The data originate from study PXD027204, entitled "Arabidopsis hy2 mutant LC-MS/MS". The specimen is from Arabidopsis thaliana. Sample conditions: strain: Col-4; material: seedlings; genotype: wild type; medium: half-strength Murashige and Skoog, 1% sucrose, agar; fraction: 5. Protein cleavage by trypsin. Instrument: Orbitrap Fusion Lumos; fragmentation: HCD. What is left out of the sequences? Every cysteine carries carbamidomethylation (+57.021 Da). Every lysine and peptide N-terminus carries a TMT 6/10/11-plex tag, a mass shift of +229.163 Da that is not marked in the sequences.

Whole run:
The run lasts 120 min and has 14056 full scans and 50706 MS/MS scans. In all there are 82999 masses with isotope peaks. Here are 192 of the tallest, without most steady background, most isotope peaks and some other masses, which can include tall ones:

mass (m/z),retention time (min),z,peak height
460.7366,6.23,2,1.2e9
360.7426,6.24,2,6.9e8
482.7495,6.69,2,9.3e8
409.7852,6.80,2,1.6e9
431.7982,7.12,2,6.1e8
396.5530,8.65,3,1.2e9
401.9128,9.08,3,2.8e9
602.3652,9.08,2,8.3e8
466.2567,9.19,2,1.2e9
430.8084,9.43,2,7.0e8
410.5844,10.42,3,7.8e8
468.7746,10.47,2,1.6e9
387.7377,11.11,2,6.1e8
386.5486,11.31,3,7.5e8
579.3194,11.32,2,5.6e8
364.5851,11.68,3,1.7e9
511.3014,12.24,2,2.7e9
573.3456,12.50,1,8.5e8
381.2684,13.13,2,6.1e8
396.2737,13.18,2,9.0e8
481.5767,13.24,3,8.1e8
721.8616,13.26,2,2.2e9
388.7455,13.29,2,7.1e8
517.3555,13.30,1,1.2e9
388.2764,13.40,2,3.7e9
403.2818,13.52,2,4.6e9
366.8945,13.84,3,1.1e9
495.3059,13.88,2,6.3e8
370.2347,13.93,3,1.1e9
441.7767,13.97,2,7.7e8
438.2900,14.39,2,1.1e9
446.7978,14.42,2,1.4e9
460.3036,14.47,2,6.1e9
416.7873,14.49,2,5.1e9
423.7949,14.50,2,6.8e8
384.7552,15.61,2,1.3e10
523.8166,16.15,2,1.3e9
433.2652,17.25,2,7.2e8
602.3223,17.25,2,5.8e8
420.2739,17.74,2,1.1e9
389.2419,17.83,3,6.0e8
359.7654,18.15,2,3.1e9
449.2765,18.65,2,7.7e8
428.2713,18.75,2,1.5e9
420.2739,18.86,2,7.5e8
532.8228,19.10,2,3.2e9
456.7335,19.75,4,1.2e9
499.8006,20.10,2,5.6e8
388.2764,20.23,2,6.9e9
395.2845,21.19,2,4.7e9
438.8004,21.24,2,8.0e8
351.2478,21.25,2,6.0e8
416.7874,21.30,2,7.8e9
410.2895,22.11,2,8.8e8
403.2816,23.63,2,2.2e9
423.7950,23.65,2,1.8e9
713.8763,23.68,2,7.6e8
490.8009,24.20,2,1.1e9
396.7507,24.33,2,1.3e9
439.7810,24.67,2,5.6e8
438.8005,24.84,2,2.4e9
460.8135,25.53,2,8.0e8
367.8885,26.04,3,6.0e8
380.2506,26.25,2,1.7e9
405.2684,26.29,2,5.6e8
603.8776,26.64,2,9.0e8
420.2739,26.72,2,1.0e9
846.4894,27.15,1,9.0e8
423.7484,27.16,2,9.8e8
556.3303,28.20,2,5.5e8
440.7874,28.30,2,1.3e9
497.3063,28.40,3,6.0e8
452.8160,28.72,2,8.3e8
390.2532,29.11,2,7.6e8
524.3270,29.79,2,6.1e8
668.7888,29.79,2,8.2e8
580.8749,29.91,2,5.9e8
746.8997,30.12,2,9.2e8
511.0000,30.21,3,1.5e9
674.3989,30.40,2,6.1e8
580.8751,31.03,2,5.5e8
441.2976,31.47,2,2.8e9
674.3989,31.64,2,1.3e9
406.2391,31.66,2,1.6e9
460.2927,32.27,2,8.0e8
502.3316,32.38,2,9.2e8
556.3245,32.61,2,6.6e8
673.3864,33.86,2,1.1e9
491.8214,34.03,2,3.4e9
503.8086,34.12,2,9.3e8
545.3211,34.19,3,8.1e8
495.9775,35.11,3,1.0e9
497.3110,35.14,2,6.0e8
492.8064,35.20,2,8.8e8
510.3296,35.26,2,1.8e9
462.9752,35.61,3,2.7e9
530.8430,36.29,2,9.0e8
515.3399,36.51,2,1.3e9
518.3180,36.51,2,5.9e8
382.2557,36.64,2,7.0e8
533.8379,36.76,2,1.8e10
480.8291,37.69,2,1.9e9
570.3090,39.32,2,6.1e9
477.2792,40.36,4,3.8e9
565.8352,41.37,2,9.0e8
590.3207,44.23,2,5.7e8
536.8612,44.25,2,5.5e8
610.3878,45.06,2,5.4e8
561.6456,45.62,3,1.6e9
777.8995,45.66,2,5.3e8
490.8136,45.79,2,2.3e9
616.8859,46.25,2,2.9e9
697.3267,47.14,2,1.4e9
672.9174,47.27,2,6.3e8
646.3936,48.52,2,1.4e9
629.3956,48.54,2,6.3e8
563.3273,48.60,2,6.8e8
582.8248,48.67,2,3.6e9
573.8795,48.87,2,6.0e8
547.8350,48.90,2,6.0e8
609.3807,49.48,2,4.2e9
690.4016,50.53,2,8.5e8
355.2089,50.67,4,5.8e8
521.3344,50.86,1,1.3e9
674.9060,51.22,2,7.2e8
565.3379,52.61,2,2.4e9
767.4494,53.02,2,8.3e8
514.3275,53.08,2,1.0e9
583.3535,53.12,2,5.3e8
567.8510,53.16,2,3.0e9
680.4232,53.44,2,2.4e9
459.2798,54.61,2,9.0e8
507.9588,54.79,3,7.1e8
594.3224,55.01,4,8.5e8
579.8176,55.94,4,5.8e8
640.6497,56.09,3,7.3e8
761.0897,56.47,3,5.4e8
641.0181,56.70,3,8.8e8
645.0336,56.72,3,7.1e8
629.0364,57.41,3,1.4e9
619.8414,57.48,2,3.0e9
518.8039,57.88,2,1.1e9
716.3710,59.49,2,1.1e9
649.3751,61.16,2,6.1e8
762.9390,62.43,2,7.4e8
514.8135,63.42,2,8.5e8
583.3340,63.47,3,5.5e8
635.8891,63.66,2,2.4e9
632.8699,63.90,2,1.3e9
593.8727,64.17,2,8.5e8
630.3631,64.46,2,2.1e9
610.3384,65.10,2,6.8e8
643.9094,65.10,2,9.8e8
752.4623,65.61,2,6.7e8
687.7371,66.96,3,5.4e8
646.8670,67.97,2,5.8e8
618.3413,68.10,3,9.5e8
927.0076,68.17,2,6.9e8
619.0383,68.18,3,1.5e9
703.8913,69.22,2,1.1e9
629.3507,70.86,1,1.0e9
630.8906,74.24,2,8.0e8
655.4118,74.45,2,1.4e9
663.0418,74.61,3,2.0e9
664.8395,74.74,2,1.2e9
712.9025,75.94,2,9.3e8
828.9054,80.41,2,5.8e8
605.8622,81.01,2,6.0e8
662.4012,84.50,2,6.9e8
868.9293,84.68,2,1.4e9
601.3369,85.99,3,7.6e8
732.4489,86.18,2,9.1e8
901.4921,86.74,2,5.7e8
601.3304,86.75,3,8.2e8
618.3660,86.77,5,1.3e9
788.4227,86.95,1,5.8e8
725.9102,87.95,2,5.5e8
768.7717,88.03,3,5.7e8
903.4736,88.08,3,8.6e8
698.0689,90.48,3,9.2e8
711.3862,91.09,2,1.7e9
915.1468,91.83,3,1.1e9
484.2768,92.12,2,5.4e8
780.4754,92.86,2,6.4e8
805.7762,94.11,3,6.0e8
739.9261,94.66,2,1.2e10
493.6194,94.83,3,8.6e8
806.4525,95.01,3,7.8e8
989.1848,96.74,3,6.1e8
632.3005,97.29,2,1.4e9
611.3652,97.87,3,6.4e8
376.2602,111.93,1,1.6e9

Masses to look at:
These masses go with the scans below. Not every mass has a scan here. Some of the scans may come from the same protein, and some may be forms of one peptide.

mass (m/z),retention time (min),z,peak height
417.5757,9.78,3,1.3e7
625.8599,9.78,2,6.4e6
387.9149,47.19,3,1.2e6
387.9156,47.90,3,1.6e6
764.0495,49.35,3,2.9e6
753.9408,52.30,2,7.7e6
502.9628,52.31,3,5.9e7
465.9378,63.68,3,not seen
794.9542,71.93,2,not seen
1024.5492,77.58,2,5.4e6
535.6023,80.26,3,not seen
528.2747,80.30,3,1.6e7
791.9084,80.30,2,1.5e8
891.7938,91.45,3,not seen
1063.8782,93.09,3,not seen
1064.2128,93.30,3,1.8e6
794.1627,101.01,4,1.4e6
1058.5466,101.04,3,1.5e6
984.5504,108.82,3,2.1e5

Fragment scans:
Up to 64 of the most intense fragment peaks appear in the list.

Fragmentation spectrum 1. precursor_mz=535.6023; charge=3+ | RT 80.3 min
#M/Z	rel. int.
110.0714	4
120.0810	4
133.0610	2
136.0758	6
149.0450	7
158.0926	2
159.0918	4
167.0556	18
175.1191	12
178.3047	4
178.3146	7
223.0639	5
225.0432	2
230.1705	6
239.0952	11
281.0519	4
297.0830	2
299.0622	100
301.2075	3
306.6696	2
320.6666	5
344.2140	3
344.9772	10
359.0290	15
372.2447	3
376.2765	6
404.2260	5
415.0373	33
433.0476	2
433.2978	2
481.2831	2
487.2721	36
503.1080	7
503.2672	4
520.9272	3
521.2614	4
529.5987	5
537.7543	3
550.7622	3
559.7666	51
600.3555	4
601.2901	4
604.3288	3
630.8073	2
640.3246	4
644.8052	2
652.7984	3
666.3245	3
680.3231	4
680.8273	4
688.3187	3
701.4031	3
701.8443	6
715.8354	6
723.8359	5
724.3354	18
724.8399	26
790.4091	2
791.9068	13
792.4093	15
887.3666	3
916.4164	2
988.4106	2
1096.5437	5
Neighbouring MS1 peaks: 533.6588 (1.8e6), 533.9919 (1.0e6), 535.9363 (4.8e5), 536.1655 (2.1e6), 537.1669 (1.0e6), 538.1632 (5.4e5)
Peak labels:
175.1191 y1 +R
404.2260 y4 +SAA
559.7666 y9^2
652.7984 y11^2 +AD
301.2075 b1 +A
372.2447 b2 +A
487.2721 b3 +D
600.3555 b4 +L
701.4031 b5 +T
158.0926 y1-NH3
887.3666 y7-NH3
988.4106 y8-NH3
550.7622 y9-H2O^2
529.5987 parent-H2O^3
136.0758 imm(Y)
159.0918 imm(W)
230.1705 cleaved tag
What it could be:
- AADLTYWESAAR and a sodium ion in place of a proton (+21.982 Da), position not fixed by the fragments 90%
From: UDP-glucose 6-dehydrogenase 3 (UGD3, Q9LF33) (or a close relative)

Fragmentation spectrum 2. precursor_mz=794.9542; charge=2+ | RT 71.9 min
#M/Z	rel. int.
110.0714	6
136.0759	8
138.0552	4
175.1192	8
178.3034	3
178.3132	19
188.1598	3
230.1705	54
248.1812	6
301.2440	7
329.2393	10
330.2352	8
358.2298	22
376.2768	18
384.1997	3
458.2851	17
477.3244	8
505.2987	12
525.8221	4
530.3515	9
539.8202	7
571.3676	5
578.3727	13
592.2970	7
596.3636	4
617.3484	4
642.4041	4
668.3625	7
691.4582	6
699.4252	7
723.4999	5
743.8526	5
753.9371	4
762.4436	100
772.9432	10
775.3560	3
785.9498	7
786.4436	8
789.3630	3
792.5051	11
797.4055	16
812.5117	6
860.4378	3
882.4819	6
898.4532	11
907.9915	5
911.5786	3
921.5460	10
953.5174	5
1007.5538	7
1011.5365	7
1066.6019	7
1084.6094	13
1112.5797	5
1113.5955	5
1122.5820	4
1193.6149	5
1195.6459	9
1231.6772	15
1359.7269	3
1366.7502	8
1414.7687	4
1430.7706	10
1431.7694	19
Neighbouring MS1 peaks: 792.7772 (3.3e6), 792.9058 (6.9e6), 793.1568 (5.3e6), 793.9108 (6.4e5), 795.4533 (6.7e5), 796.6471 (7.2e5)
Peak labels:
376.2768 y1 +K
477.3244 y2 +T
578.3727 y3 +T
691.4582 y4 +L
792.5051 y5 +T
921.5460 y6 +E
1084.6094 y7 +Y
1231.6772 y8 +F
358.2298 b1 +Q
505.2987 b2 +F
668.3625 b3 +Y
797.4055 b4 +E
898.4532 b5 +T
1011.5365 b6 +L
1112.5797 b7 +T
1066.6019 y7-H2O
330.2352 a1
785.9498 parent-H2O^2
786.4436 parent-NH3^2
136.0759 imm(Y)
230.1705 cleaved tag
What it could be:
- QFYETLTTK 99%
From: Essential protein Yae1, N-terminal (At1g34570, F4HV08)

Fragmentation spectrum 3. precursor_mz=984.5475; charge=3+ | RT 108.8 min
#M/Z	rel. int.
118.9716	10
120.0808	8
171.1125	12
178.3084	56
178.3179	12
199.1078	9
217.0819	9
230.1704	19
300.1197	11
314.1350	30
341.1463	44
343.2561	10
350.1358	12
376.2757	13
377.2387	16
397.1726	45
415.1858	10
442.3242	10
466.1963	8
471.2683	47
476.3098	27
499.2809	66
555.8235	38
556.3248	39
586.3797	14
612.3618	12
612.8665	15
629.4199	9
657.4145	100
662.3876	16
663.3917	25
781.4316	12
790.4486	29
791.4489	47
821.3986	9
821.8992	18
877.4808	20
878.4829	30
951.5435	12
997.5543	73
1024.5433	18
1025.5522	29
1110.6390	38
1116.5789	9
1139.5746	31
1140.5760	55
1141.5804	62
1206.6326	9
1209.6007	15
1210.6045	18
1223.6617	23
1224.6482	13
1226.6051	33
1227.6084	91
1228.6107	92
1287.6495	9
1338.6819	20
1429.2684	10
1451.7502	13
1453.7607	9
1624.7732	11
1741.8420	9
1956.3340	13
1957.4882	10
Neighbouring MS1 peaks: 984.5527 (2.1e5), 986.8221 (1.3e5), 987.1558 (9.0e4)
Peak labels:
471.2683 y4
1116.5789 y10
1287.6495 y12 +GN
343.2561 b1 +I
442.3242 b2 +V
586.3797 b4 +SG
657.4145 b5 +A
997.5543 b8 +PNE
1110.6390 b9 +I
781.4316 y7-CH4SO
951.5435 y9-CH4SO
1338.6819 y13-CH4SO
629.4199 a5
230.1704 cleaved tag
What it could be:
- IVSGAPNEILLVLDGNTGLNM(+15.99)LPQAR isolated at M+1 90%
From: Cell division protein FtsY homolog, chloroplastic (CPFTSY, O80842)

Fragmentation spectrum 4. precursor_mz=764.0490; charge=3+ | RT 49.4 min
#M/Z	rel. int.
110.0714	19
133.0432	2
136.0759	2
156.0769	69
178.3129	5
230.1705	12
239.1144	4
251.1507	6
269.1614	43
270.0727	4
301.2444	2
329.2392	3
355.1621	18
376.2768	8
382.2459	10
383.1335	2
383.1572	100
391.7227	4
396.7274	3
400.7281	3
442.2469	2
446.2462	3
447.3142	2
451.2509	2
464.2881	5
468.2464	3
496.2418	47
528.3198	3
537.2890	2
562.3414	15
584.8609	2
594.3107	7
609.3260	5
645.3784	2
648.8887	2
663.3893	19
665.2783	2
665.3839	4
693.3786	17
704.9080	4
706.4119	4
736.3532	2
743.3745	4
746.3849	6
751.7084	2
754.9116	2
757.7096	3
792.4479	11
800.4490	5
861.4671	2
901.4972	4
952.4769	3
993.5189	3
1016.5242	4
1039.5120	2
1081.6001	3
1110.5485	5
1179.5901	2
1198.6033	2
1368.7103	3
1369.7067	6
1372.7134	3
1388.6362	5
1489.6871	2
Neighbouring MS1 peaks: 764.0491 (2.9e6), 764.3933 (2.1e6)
Peak labels:
376.2768 y1 +K
562.3414 y3 +GE
663.3893 y4 +T
800.4490 y5 +H
400.7281 y5^2
901.4972 y6 +T
451.2509 y6^2
1016.5242 y7 +D
1179.5901 y8 +Y
537.2890 b3 +GSY
594.3107 b4 +G
693.3786 b5 +V
792.4479 b6 +V
952.4769 b7 +C
1039.5120 b8 +S
1110.5485 b9 +A
1388.6362 b11 +YD
1489.6871 b12 +T
645.3784 y4-H2O
391.7227 y5-H2O^2
442.2469 y6-H2O^2
665.3839 a5
757.7096 parent-H2O^3
110.0714 imm(H)
133.0432 imm(C(cam))
136.0759 imm(Y)
230.1705 cleaved tag
What it could be:
- GSYGVVCSAYDTHTGEK isolated at M+1 99%
From: Mitogen-activated protein kinase 16 (MPK16, Q8W4J2)

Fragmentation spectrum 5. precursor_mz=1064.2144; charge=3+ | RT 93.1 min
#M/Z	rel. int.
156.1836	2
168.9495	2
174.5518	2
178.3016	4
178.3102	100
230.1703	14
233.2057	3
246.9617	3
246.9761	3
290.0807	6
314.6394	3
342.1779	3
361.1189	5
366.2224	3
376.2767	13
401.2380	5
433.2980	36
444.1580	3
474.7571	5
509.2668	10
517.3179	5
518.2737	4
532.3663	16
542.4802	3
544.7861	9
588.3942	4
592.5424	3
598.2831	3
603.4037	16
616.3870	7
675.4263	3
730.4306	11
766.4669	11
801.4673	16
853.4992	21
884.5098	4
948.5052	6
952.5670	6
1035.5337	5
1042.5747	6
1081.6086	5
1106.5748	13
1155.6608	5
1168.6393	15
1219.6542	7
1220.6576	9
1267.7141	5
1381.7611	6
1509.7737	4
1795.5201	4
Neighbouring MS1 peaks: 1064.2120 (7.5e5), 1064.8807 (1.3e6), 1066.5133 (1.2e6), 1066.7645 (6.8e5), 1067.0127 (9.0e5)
Peak labels:
376.2767 y1 +K
433.2980 y2 +G
532.3663 y3 +V
603.4037 y4 +A
766.4669 y5 +Y
853.4992 y6 +S
952.5670 y7 +V
1081.6086 y8 +E
1168.6393 y9 +S
1267.7141 y10 +V
1381.7611 y11 +N
517.3179 b3 +ISS
616.3870 b4 +V
730.4306 b5 +N
801.4673 b6 +A
948.5052 b7 +M(+15.99)
1035.5337 b8 +S
1106.5748 b9 +A
1219.6542 b10 +L
884.5098 b7-CH4SO
1042.5747 b9-CH4SO
1155.6608 b10-CH4SO
588.3942 a4
290.0807 int. CE
342.1779 int. GANV
361.1189 int. CEA
230.1703 cleaved tag
1220.6576 b10 iso1
What it could be:
- ISSVNAM(+15.99)SALCEATGANVSEVSYAVGK isolated at M+1 99%
From: UDP-glucose 6-dehydrogenase 3 (UGD3, Q9LF33)

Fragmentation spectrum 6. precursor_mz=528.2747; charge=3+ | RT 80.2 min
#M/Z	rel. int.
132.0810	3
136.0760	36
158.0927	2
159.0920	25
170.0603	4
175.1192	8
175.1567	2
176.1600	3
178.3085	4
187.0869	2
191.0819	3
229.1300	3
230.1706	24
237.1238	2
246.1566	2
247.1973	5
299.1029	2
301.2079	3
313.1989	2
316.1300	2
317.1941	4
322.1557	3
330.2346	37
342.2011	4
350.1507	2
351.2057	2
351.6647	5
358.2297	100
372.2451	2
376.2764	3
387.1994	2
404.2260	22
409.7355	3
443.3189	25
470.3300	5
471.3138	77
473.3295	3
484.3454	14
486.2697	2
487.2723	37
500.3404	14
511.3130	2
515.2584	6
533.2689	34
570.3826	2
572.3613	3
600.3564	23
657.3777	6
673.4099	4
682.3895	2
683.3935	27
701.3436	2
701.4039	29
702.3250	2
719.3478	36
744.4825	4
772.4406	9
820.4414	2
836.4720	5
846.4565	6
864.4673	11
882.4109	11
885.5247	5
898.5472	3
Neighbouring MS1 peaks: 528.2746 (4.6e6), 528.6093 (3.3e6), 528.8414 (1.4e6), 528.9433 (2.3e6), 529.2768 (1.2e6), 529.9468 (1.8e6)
Relative to scan 1, the neutral mass is about 21.98 Da lighter. Recurring here: scan 1's b1, b2, b3, b4, b5, y1 and y4.
Peak labels:
175.1192 y1 +R
246.1566 y2 +A
317.1941 y3 +A
404.2260 y4 +S
533.2689 y5 +E
719.3478 y6 +W
882.4109 y7 +Y
301.2079 b1 +A
372.2451 b2 +A
487.2723 b3 +D
600.3564 b4 +L
701.4039 b5 +T
864.4673 b6 +Y
158.0927 y1-NH3
229.1300 y2-NH3
387.1994 y4-NH3
515.2584 y5-H2O
701.3436 y6-H2O
702.3250 y6-NH3
351.6647 y6-NH3^2
683.3935 b5-H2O
846.4565 b6-H2O
572.3613 a4
673.4099 a5
836.4720 a6
316.1300 int. WE
322.1557 int. YW-CO
350.1507 int. YW
136.0760 imm(Y)
159.0920 imm(W)
230.1706 cleaved tag
What it could be:
- AADLTYWESAAR 99%
From: UDP-glucose 6-dehydrogenase 3 (UGD3, Q9LF33) (or a close relative)

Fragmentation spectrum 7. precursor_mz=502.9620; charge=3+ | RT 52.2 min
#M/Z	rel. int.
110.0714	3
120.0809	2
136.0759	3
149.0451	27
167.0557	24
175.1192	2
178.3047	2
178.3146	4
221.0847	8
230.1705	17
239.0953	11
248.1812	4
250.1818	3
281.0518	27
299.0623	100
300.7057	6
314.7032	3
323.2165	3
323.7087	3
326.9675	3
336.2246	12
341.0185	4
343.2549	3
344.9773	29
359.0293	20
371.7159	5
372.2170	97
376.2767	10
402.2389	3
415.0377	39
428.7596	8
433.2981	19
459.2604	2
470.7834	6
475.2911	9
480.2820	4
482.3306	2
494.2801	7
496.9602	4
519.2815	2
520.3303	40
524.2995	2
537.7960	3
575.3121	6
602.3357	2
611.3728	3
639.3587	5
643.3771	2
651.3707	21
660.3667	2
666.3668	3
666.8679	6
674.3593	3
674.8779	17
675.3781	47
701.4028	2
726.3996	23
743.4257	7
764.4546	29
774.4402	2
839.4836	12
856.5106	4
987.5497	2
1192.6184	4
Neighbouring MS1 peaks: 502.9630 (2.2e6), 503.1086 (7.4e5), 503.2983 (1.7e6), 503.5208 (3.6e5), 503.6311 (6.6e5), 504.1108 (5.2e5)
Peak labels:
376.2767 y1 +K
433.2981 y2 +G
520.3303 y3 +S
651.3707 y4 +M
764.4546 y5 +I
343.2549 b1 +L
250.1818 b2^2 +R
314.7032 b3^2 +E
743.4257 b4 +D
372.2170 b4^2
856.5106 b5 +I
428.7596 b5^2
987.5497 b6 +M
494.2801 b6^2
537.7960 b7^2 +S
482.3306 b2-NH3
611.3728 b3-NH3
726.3996 b4-NH3
839.4836 b5-NH3
496.9602 parent-H2O^3
230.1705 cleaved tag
What it could be:
- LREDIMSGK 99%
From: Cell division protein FtsY homolog, chloroplastic (CPFTSY, O80842)

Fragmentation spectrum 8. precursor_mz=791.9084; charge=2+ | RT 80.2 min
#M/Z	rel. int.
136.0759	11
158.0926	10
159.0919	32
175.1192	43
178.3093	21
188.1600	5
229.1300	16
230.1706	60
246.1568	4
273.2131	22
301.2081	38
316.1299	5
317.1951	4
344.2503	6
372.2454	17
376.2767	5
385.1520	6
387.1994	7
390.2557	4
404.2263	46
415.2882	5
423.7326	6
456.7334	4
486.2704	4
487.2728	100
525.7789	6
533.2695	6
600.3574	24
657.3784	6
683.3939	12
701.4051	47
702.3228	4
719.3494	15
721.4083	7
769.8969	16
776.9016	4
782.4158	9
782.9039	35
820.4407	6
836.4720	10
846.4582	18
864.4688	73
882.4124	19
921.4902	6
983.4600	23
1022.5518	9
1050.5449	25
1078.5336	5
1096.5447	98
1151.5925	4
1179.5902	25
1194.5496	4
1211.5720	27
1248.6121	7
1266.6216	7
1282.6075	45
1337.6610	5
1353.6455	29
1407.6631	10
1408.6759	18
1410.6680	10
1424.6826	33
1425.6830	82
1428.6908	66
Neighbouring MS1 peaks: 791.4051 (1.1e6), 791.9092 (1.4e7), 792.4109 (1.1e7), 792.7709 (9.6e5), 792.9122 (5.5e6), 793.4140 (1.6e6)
Same neutral mass as scan 6, in a different charge state and at about the same time. Shared peaks include scan 6's b6, y1, y2, y3, y4, y5, y6 and y7.
Peak labels:
175.1192 y1 +R
246.1568 y2 +A
317.1951 y3 +A
404.2263 y4 +S
533.2695 y5 +E
719.3494 y6 +W
882.4124 y7 +Y
983.4600 y8 +T
1096.5447 y9 +L
1211.5720 y10 +D
1282.6075 y11 +A
301.2081 b1 +A
372.2454 b2 +A
487.2728 b3 +D
600.3574 b4 +L
701.4051 b5 +T
864.4688 b6 +Y
1050.5449 b7 +W
1179.5902 b8 +E
1266.6216 b9 +S
1337.6610 b10 +A
158.0926 y1-NH3
229.1300 y2-NH3
387.1994 y4-NH3
702.3228 y6-NH3
1078.5336 y9-H2O
1194.5496 y10-NH3
683.3939 b5-H2O
846.4582 b6-H2O
1248.6121 b9-H2O
273.2131 a1
344.2503 a2
836.4720 a6
1022.5518 a7
1151.5925 a8
782.9039 parent-H2O^2
316.1299 int. WE
136.0759 imm(Y)
159.0919 imm(W)
230.1706 cleaved tag
What it could be:
- AADLTYWESAAR 99%
From: UDP-glucose 6-dehydrogenase 3 (UGD3, Q9LF33) (or a close relative)

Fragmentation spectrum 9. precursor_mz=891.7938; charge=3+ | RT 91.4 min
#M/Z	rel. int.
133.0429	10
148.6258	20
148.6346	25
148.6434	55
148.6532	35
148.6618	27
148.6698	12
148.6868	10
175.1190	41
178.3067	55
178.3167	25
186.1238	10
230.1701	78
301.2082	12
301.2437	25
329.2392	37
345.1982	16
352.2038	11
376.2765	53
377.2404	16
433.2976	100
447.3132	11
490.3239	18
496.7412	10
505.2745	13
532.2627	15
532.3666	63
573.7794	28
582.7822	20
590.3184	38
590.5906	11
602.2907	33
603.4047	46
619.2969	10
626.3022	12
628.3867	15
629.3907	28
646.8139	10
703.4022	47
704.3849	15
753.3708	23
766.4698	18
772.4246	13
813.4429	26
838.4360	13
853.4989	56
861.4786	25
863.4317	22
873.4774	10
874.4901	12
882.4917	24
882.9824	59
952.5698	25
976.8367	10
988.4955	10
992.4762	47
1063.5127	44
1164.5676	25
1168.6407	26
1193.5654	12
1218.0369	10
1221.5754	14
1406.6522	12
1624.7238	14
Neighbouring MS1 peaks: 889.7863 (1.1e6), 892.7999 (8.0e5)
Peak labels:
376.2765 y1 +K
433.2976 y2 +G
532.3666 y3 +V
603.4047 y4 +A
766.4698 y5 +Y
853.4989 y6 +S
952.5698 y7 +V
1168.6407 y9 +SE
301.2082 b1 +A
590.3184 b4 +MSA
703.4022 b5 +L
863.4317 b6 +C
992.4762 b7 +E
1063.5127 b8 +A
1164.5676 b9 +T
1221.5754 b10 +G
1406.6522 b12 +AN
133.0429 imm(C(cam))
230.1701 cleaved tag
What it could be:
- AMSALCEATGANVSEVSYAVGK 99%
From: UDP-glucose 6-dehydrogenase 3 (UGD3, Q9LF33)

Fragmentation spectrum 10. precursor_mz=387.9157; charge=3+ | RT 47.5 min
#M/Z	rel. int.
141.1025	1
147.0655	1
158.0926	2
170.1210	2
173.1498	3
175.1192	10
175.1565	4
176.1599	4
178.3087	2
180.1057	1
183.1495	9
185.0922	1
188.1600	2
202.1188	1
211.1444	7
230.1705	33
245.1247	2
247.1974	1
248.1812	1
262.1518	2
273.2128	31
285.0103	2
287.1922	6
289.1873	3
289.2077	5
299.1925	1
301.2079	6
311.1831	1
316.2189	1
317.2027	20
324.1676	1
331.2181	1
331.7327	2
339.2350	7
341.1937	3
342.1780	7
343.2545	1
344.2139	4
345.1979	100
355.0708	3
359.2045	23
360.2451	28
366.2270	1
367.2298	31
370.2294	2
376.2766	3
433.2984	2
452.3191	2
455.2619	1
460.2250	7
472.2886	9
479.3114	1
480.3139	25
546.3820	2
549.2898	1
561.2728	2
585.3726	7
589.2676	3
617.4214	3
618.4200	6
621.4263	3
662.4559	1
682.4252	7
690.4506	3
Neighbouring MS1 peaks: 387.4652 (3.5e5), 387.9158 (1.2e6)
Peak labels:
175.1192 y1 +R
262.1518 y2 +S
359.2045 y3 +P
180.1057 y3^2
472.2886 y4 +L
682.4252 y6 +LP
367.2298 b1 +H
480.3139 b2 +I
690.4506 b4 +LP
158.0926 y1-NH3
245.1247 y2-NH3
341.1937 y3-H2O
342.1780 y3-NH3
455.2619 y4-NH3
339.2350 a1
452.3191 a2
662.4559 a4
230.1705 cleaved tag
What it could be:
- HILPLPSR 40%
- HILLPPSR 35%
The order of two neighbouring residues is in doubt.

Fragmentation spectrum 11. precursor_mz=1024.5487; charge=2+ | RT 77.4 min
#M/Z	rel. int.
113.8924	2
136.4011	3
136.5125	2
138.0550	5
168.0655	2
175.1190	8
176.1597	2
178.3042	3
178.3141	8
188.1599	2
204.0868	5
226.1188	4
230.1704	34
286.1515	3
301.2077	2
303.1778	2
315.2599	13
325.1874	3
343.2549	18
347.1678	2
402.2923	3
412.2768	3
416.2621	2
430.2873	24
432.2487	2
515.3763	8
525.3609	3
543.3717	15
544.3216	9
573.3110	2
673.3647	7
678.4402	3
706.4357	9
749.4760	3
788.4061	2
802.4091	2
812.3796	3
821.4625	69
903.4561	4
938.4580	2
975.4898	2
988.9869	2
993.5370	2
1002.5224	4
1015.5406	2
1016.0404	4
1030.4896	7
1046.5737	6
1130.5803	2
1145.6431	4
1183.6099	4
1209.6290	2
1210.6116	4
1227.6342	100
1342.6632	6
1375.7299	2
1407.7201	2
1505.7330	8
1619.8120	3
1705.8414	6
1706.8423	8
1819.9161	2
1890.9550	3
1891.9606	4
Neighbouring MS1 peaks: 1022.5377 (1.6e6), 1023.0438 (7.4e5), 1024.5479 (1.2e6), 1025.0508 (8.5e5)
Peak labels:
175.1190 y1 +R
303.1778 y2 +Q
416.2621 y3 +I
544.3216 y4 +Q
673.3647 y5 +E
802.4091 y6 +E
903.4561 y7 +T
1002.5224 y8 +V
1130.5803 y9 +Q
1227.6342 y10 +P
1342.6632 y11 +D
1505.7330 y12 +Y
1705.8414 y14 +SI
343.2549 b1 +L
430.2873 b2 +S
543.3717 b3 +I
706.4357 b4 +Y
821.4625 b5 +D
1046.5737 b7 +PQ
1145.6431 b8 +V
1375.7299 b10 +TE
286.1515 y2-NH3
1209.6290 y10-H2O
1210.6116 y10-NH3
412.2768 b2-H2O
525.3609 b3-H2O
315.2599 a1
402.2923 a2
515.3763 a3
678.4402 a4
1015.5406 parent-H2O^2
1016.0404 parent-NH3^2
226.1188 int. PQ
325.1874 int. PQV
230.1704 cleaved tag
1706.8423 y14 iso1
What it could be:
- LSIYDPQVTEEQIQR 50%
- ISIYDPQVTEEQIQR 50%
These differ only by I and L, which have the same mass.
From: UDP-glucose 6-dehydrogenase 3 (UGD3, Q9LF33) (or a close relative)

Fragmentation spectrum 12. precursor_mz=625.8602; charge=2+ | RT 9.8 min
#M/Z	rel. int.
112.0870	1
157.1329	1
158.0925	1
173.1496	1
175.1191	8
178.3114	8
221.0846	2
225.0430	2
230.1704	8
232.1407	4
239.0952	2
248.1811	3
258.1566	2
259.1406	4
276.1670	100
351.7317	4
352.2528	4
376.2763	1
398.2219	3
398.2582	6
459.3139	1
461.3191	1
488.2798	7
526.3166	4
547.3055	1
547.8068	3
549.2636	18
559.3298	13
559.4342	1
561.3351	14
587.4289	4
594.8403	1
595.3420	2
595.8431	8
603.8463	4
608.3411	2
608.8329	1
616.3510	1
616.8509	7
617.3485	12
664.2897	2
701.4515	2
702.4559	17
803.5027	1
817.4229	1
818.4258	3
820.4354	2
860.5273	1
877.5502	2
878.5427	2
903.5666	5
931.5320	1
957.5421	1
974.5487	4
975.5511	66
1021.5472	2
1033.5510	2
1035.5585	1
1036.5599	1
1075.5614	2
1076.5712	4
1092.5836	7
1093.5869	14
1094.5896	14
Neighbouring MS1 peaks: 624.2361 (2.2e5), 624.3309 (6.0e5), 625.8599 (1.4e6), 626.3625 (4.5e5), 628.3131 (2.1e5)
Peak labels:
175.1191 y1 +R
276.1670 y2 +T
549.2636 y5 +TGD
664.2897 y6 +D
587.4289 b1 +K
702.4559 b2 +D
803.5027 b3 +T
860.5273 b4 +G
975.5511 b5 +D
488.2798 b5^2
158.0925 y1-NH3
258.1566 y2-H2O
259.1406 y2-NH3
957.5421 b5-H2O
559.4342 a1
616.8509 parent-H2O^2
617.3485 parent-NH3^2
112.0870 imm(R-NH3)
230.1704 cleaved tag
What it could be:
- KDTGDTR 99%
From: UDP-glucose 6-dehydrogenase 3 (UGD3, Q9LF33) (or a close relative)

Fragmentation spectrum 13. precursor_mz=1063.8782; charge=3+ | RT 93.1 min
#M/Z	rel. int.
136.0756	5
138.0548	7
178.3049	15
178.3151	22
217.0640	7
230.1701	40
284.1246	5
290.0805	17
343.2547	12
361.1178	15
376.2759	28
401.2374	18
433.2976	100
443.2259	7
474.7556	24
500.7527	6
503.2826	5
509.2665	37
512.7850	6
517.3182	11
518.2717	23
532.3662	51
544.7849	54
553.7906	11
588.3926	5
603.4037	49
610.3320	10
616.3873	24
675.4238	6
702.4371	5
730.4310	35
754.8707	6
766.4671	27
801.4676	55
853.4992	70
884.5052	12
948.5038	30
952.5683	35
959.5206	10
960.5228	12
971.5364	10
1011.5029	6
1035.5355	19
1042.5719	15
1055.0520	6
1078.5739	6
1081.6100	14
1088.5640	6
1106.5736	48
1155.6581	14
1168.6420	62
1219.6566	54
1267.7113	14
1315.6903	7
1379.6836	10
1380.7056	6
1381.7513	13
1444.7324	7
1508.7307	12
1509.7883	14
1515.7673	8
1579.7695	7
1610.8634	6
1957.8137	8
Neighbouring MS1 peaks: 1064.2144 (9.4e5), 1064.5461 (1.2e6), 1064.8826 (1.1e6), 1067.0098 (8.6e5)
Relative to scan 9, this peptide measures about 516.25 Da heavier. The peaks in common include scan 9's y1, y2, y3, y4, y5, y6, y7 and y9. Moved by the same mass: scan 9's b4 to 1106.5736 (b9 here), b5 to 1219.6566 (b10 here), b6 to 1379.6836 (b11 here), b7 to 1508.7307 (b12 here), b8 to 1579.7695 (b13 here).
Peak labels:
376.2759 y1 +K
433.2976 y2 +G
532.3662 y3 +V
603.4037 y4 +A
766.4671 y5 +Y
853.4992 y6 +S
952.5683 y7 +V
1081.6100 y8 +E
1168.6420 y9 +S
1267.7113 y10 +V
1381.7513 y11 +N
1610.8634 y14 +TGA
343.2547 b1 +I
517.3182 b3 +SS
616.3873 b4 +V
730.4310 b5 +N
801.4676 b6 +A
948.5038 b7 +M(+15.99)
1035.5355 b8 +S
1106.5736 b9 +A
1219.6566 b10 +L
1379.6836 b11 +C
1508.7307 b12 +E
1579.7695 b13 +A
884.5052 b7-CH4SO
971.5364 b8-CH4SO
1042.5719 b9-CH4SO
1088.5640 b9-H2O
1155.6581 b10-CH4SO
1315.6903 b11-CH4SO
1444.7324 b12-CH4SO
1515.7673 b13-CH4SO
588.3926 a4
702.4371 a5
1078.5739 a9
290.0805 int. CE
361.1178 int. CEA
136.0756 imm(Y)
230.1701 cleaved tag
What it could be:
- ISSVNAM(+15.99)SALCEATGANVSEVSYAVGK 99%
From: UDP-glucose 6-dehydrogenase 3 (UGD3, Q9LF33)

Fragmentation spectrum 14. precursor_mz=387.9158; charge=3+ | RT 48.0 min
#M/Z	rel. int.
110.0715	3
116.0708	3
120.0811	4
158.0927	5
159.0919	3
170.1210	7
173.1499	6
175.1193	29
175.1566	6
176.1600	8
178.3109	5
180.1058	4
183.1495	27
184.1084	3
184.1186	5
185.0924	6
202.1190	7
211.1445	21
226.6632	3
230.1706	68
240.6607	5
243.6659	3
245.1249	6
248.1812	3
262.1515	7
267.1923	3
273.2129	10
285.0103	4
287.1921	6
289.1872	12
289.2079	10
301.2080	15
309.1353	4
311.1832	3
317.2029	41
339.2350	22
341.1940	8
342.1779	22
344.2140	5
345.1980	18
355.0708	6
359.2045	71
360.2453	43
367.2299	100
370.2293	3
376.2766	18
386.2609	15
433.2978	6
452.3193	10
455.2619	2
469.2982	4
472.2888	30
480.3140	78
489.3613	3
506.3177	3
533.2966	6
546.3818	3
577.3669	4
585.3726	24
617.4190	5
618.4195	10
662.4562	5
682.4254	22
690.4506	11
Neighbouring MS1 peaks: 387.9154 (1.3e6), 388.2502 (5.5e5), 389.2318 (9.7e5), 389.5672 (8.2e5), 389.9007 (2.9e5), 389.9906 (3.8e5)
Peak labels:
175.1193 y1 +R
262.1515 y2 +S
359.2045 y3 +P
180.1058 y3^2
472.2888 y4 +L
682.4254 y6 +LP
367.2299 b1 +H
184.1186 b1^2
480.3140 b2 +I
240.6607 b2^2
690.4506 b4 +LP
158.0927 y1-NH3
245.1249 y2-NH3
341.1940 y3-H2O
342.1779 y3-NH3
455.2619 y4-NH3
339.2350 a1
452.3193 a2
662.4562 a4
183.1495 int. LP-CO
185.0924 int. PS
211.1445 int. LP
110.0715 imm(H)
230.1706 cleaved tag
What it could be:
- HILPLPSR 65%
- HILLPPSR 5%
The order of two neighbouring residues is in doubt.

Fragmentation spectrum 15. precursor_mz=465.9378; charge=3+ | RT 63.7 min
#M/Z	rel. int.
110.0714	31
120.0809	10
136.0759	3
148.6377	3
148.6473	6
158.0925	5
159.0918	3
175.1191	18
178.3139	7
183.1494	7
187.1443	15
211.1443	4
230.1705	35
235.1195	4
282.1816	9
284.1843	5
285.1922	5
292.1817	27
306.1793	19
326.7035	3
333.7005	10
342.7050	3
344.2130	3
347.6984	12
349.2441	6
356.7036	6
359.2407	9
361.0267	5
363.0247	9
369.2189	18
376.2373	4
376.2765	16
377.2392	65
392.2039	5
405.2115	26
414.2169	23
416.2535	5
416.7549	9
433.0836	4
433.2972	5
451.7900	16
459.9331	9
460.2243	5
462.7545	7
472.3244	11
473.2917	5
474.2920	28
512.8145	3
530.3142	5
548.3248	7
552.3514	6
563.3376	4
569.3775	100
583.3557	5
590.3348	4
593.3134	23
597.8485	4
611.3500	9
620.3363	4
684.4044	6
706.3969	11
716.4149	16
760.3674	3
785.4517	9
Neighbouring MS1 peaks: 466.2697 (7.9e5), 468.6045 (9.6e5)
Peak labels:
175.1191 y1 +R
359.2407 y3 +AL
472.3244 y4 +L
569.3775 y5 +P
285.1922 y5^2
684.4044 y6 +D
342.7050 y6^2
785.4517 y7 +T
377.2392 b1 +F
474.2920 b2 +P
611.3500 b3 +H
306.1793 b3^2
356.7036 b4^2 +T
414.2169 b5^2 +D
158.0925 y1-NH3
552.3514 y5-NH3
333.7005 y6-H2O^2
347.6984 b4-H2O^2
405.2115 b5-H2O^2
349.2441 a1
583.3557 a3
459.9331 parent-H2O^3
183.1494 int. PL-CO
211.1443 int. PL
235.1195 int. PH
282.1816 int. PLA
110.0714 imm(H)
120.0809 imm(F)
230.1705 cleaved tag
What it could be:
- FPHTDPLALR 99%
From: Mitogen-activated protein kinase 16 (MPK16, Q8W4J2)

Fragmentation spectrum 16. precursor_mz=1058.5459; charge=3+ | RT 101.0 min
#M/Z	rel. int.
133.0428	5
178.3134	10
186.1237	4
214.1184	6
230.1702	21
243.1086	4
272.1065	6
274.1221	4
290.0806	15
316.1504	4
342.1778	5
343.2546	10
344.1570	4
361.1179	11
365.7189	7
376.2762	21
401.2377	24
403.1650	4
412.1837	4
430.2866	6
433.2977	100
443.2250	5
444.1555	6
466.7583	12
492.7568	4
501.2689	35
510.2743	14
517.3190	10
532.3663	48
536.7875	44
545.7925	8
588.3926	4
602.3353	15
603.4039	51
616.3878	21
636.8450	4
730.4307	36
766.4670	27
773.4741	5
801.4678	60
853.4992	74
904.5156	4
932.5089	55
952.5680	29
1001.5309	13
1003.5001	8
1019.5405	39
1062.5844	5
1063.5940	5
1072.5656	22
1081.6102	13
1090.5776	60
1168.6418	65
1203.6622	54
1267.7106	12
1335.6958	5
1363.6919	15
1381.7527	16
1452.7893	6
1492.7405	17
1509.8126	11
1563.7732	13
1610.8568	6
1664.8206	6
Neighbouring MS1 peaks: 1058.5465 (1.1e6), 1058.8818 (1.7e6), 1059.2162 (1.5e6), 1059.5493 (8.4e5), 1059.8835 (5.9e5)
Against scan 13, this peptide measures about 16.00 Da lighter. The peaks in common include scan 13's y5, y6, y7, y8, y9, y10, y11 and y14. Shifted by that mass: scan 13's b7 to 932.5089, b8 to 1019.5405, b9 to 1090.5776, b10 to 1203.6622, b11 to 1363.6919.
Peak labels:
376.2762 y1 +K
433.2977 y2 +G
532.3663 y3 +V
603.4039 y4 +A
766.4670 y5 +Y
853.4992 y6 +S
952.5680 y7 +V
1081.6102 y8 +E
1168.6418 y9 +S
1267.7106 y10 +V
1381.7527 y11 +N
1452.7893 y12 +A
1509.8126 y13 +G
1610.8568 y14 +T
343.2546 b1 +I
430.2866 b2 +S
517.3190 b3 +S
616.3878 b4 +V
730.4307 b5 +N
801.4678 b6 +A
932.5089 b7 +M
1019.5405 b8 +S
1090.5776 b9 +A
1203.6622 b10 +L
1363.6919 b11 +C
1492.7405 b12 +E
1563.7732 b13 +A
1664.8206 b14 +T
1063.5940 y8-H2O
1001.5309 b8-H2O
1072.5656 b9-H2O
588.3926 a4
773.4741 a6
904.5156 a7
1062.5844 a9
1335.6958 a11
186.1237 int. VN-CO
214.1184 int. VN
243.1086 int. GAN
274.1221 int. LC
290.0806 int. CE
316.1504 int. VSE
342.1778 int. GANV
344.1570 int. TGAN
361.1179 int. CEA
403.1650 int. LCE
133.0428 imm(C(cam))
230.1702 cleaved tag
What it could be:
- ISSVNAMSALCEATGANVSEVSYAVGK 99%
From: UDP-glucose 6-dehydrogenase 3 (UGD3, Q9LF33)

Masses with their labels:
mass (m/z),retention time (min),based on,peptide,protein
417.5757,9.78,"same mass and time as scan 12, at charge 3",KDTGDTR,UGD3 (or a close relative)
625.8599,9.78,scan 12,KDTGDTR,UGD3 (or a close relative)
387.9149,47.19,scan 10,HILPLPSR (only a guess),-
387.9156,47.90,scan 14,HILPLPSR (uncertain),-
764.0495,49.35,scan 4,GSYGVVCSAYDTHTGEK isolated at M+1,MPK16
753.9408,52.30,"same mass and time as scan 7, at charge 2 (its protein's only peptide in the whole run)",LREDIMSGK,CPFTSY (rests on one peptide)
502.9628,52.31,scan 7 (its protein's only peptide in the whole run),LREDIMSGK,CPFTSY (rests on one peptide)
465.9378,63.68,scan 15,FPHTDPLALR,MPK16
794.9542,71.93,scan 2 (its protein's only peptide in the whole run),QFYETLTTK,"Essential protein Yae1, N-terminal (F4HV08) (rests on one peptide)"
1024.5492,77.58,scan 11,LSIYDPQVTEEQIQR (I or L uncertain),UGD3 (or a close relative)
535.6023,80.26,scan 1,"AADLTYWESAAR and a sodium ion in place of a proton (+21.982 Da), position not fixed by the fragments",UGD3 (or a close relative)
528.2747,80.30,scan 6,AADLTYWESAAR,UGD3 (or a close relative)
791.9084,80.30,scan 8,AADLTYWESAAR,UGD3 (or a close relative)
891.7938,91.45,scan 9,AMSALCEATGANVSEVSYAVGK,UGD3
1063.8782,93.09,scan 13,ISSVNAM(+15.99)SALCEATGANVSEVSYAVGK,UGD3
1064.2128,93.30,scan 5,ISSVNAM(+15.99)SALCEATGANVSEVSYAVGK isolated at M+1,UGD3
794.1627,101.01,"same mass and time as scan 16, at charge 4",ISSVNAMSALCEATGANVSEVSYAVGK,UGD3
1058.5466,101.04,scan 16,ISSVNAMSALCEATGANVSEVSYAVGK,UGD3
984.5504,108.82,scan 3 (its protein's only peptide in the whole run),IVSGAPNEILLVLDGNTGLNM(+15.99)LPQAR isolated at M+1,CPFTSY (rests on one peptide)

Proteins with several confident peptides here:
- Scans 1, 5, 6, 8, 9, 11, 12, 13 and 16: 5 peptides of UDP-glucose 6-dehydrogenase 3 (UGD3, Q9LF33). These scans cover residues 100-111, 227-253, 336-342 and 360-374 of its 480 residues. 3 of the peptides could also come from a close relative.
- Scans 3 and 7: 2 peptides of Cell division protein FtsY homolog, chloroplastic (CPFTSY, O80842). These scans cover residues 121-129 and 279-304 of its 366 residues.
- Scans 4 and 15: 2 peptides of Mitogen-activated protein kinase 16 (MPK16, Q8W4J2). These scans cover residues 34-50 and 282-291 of its 567 residues.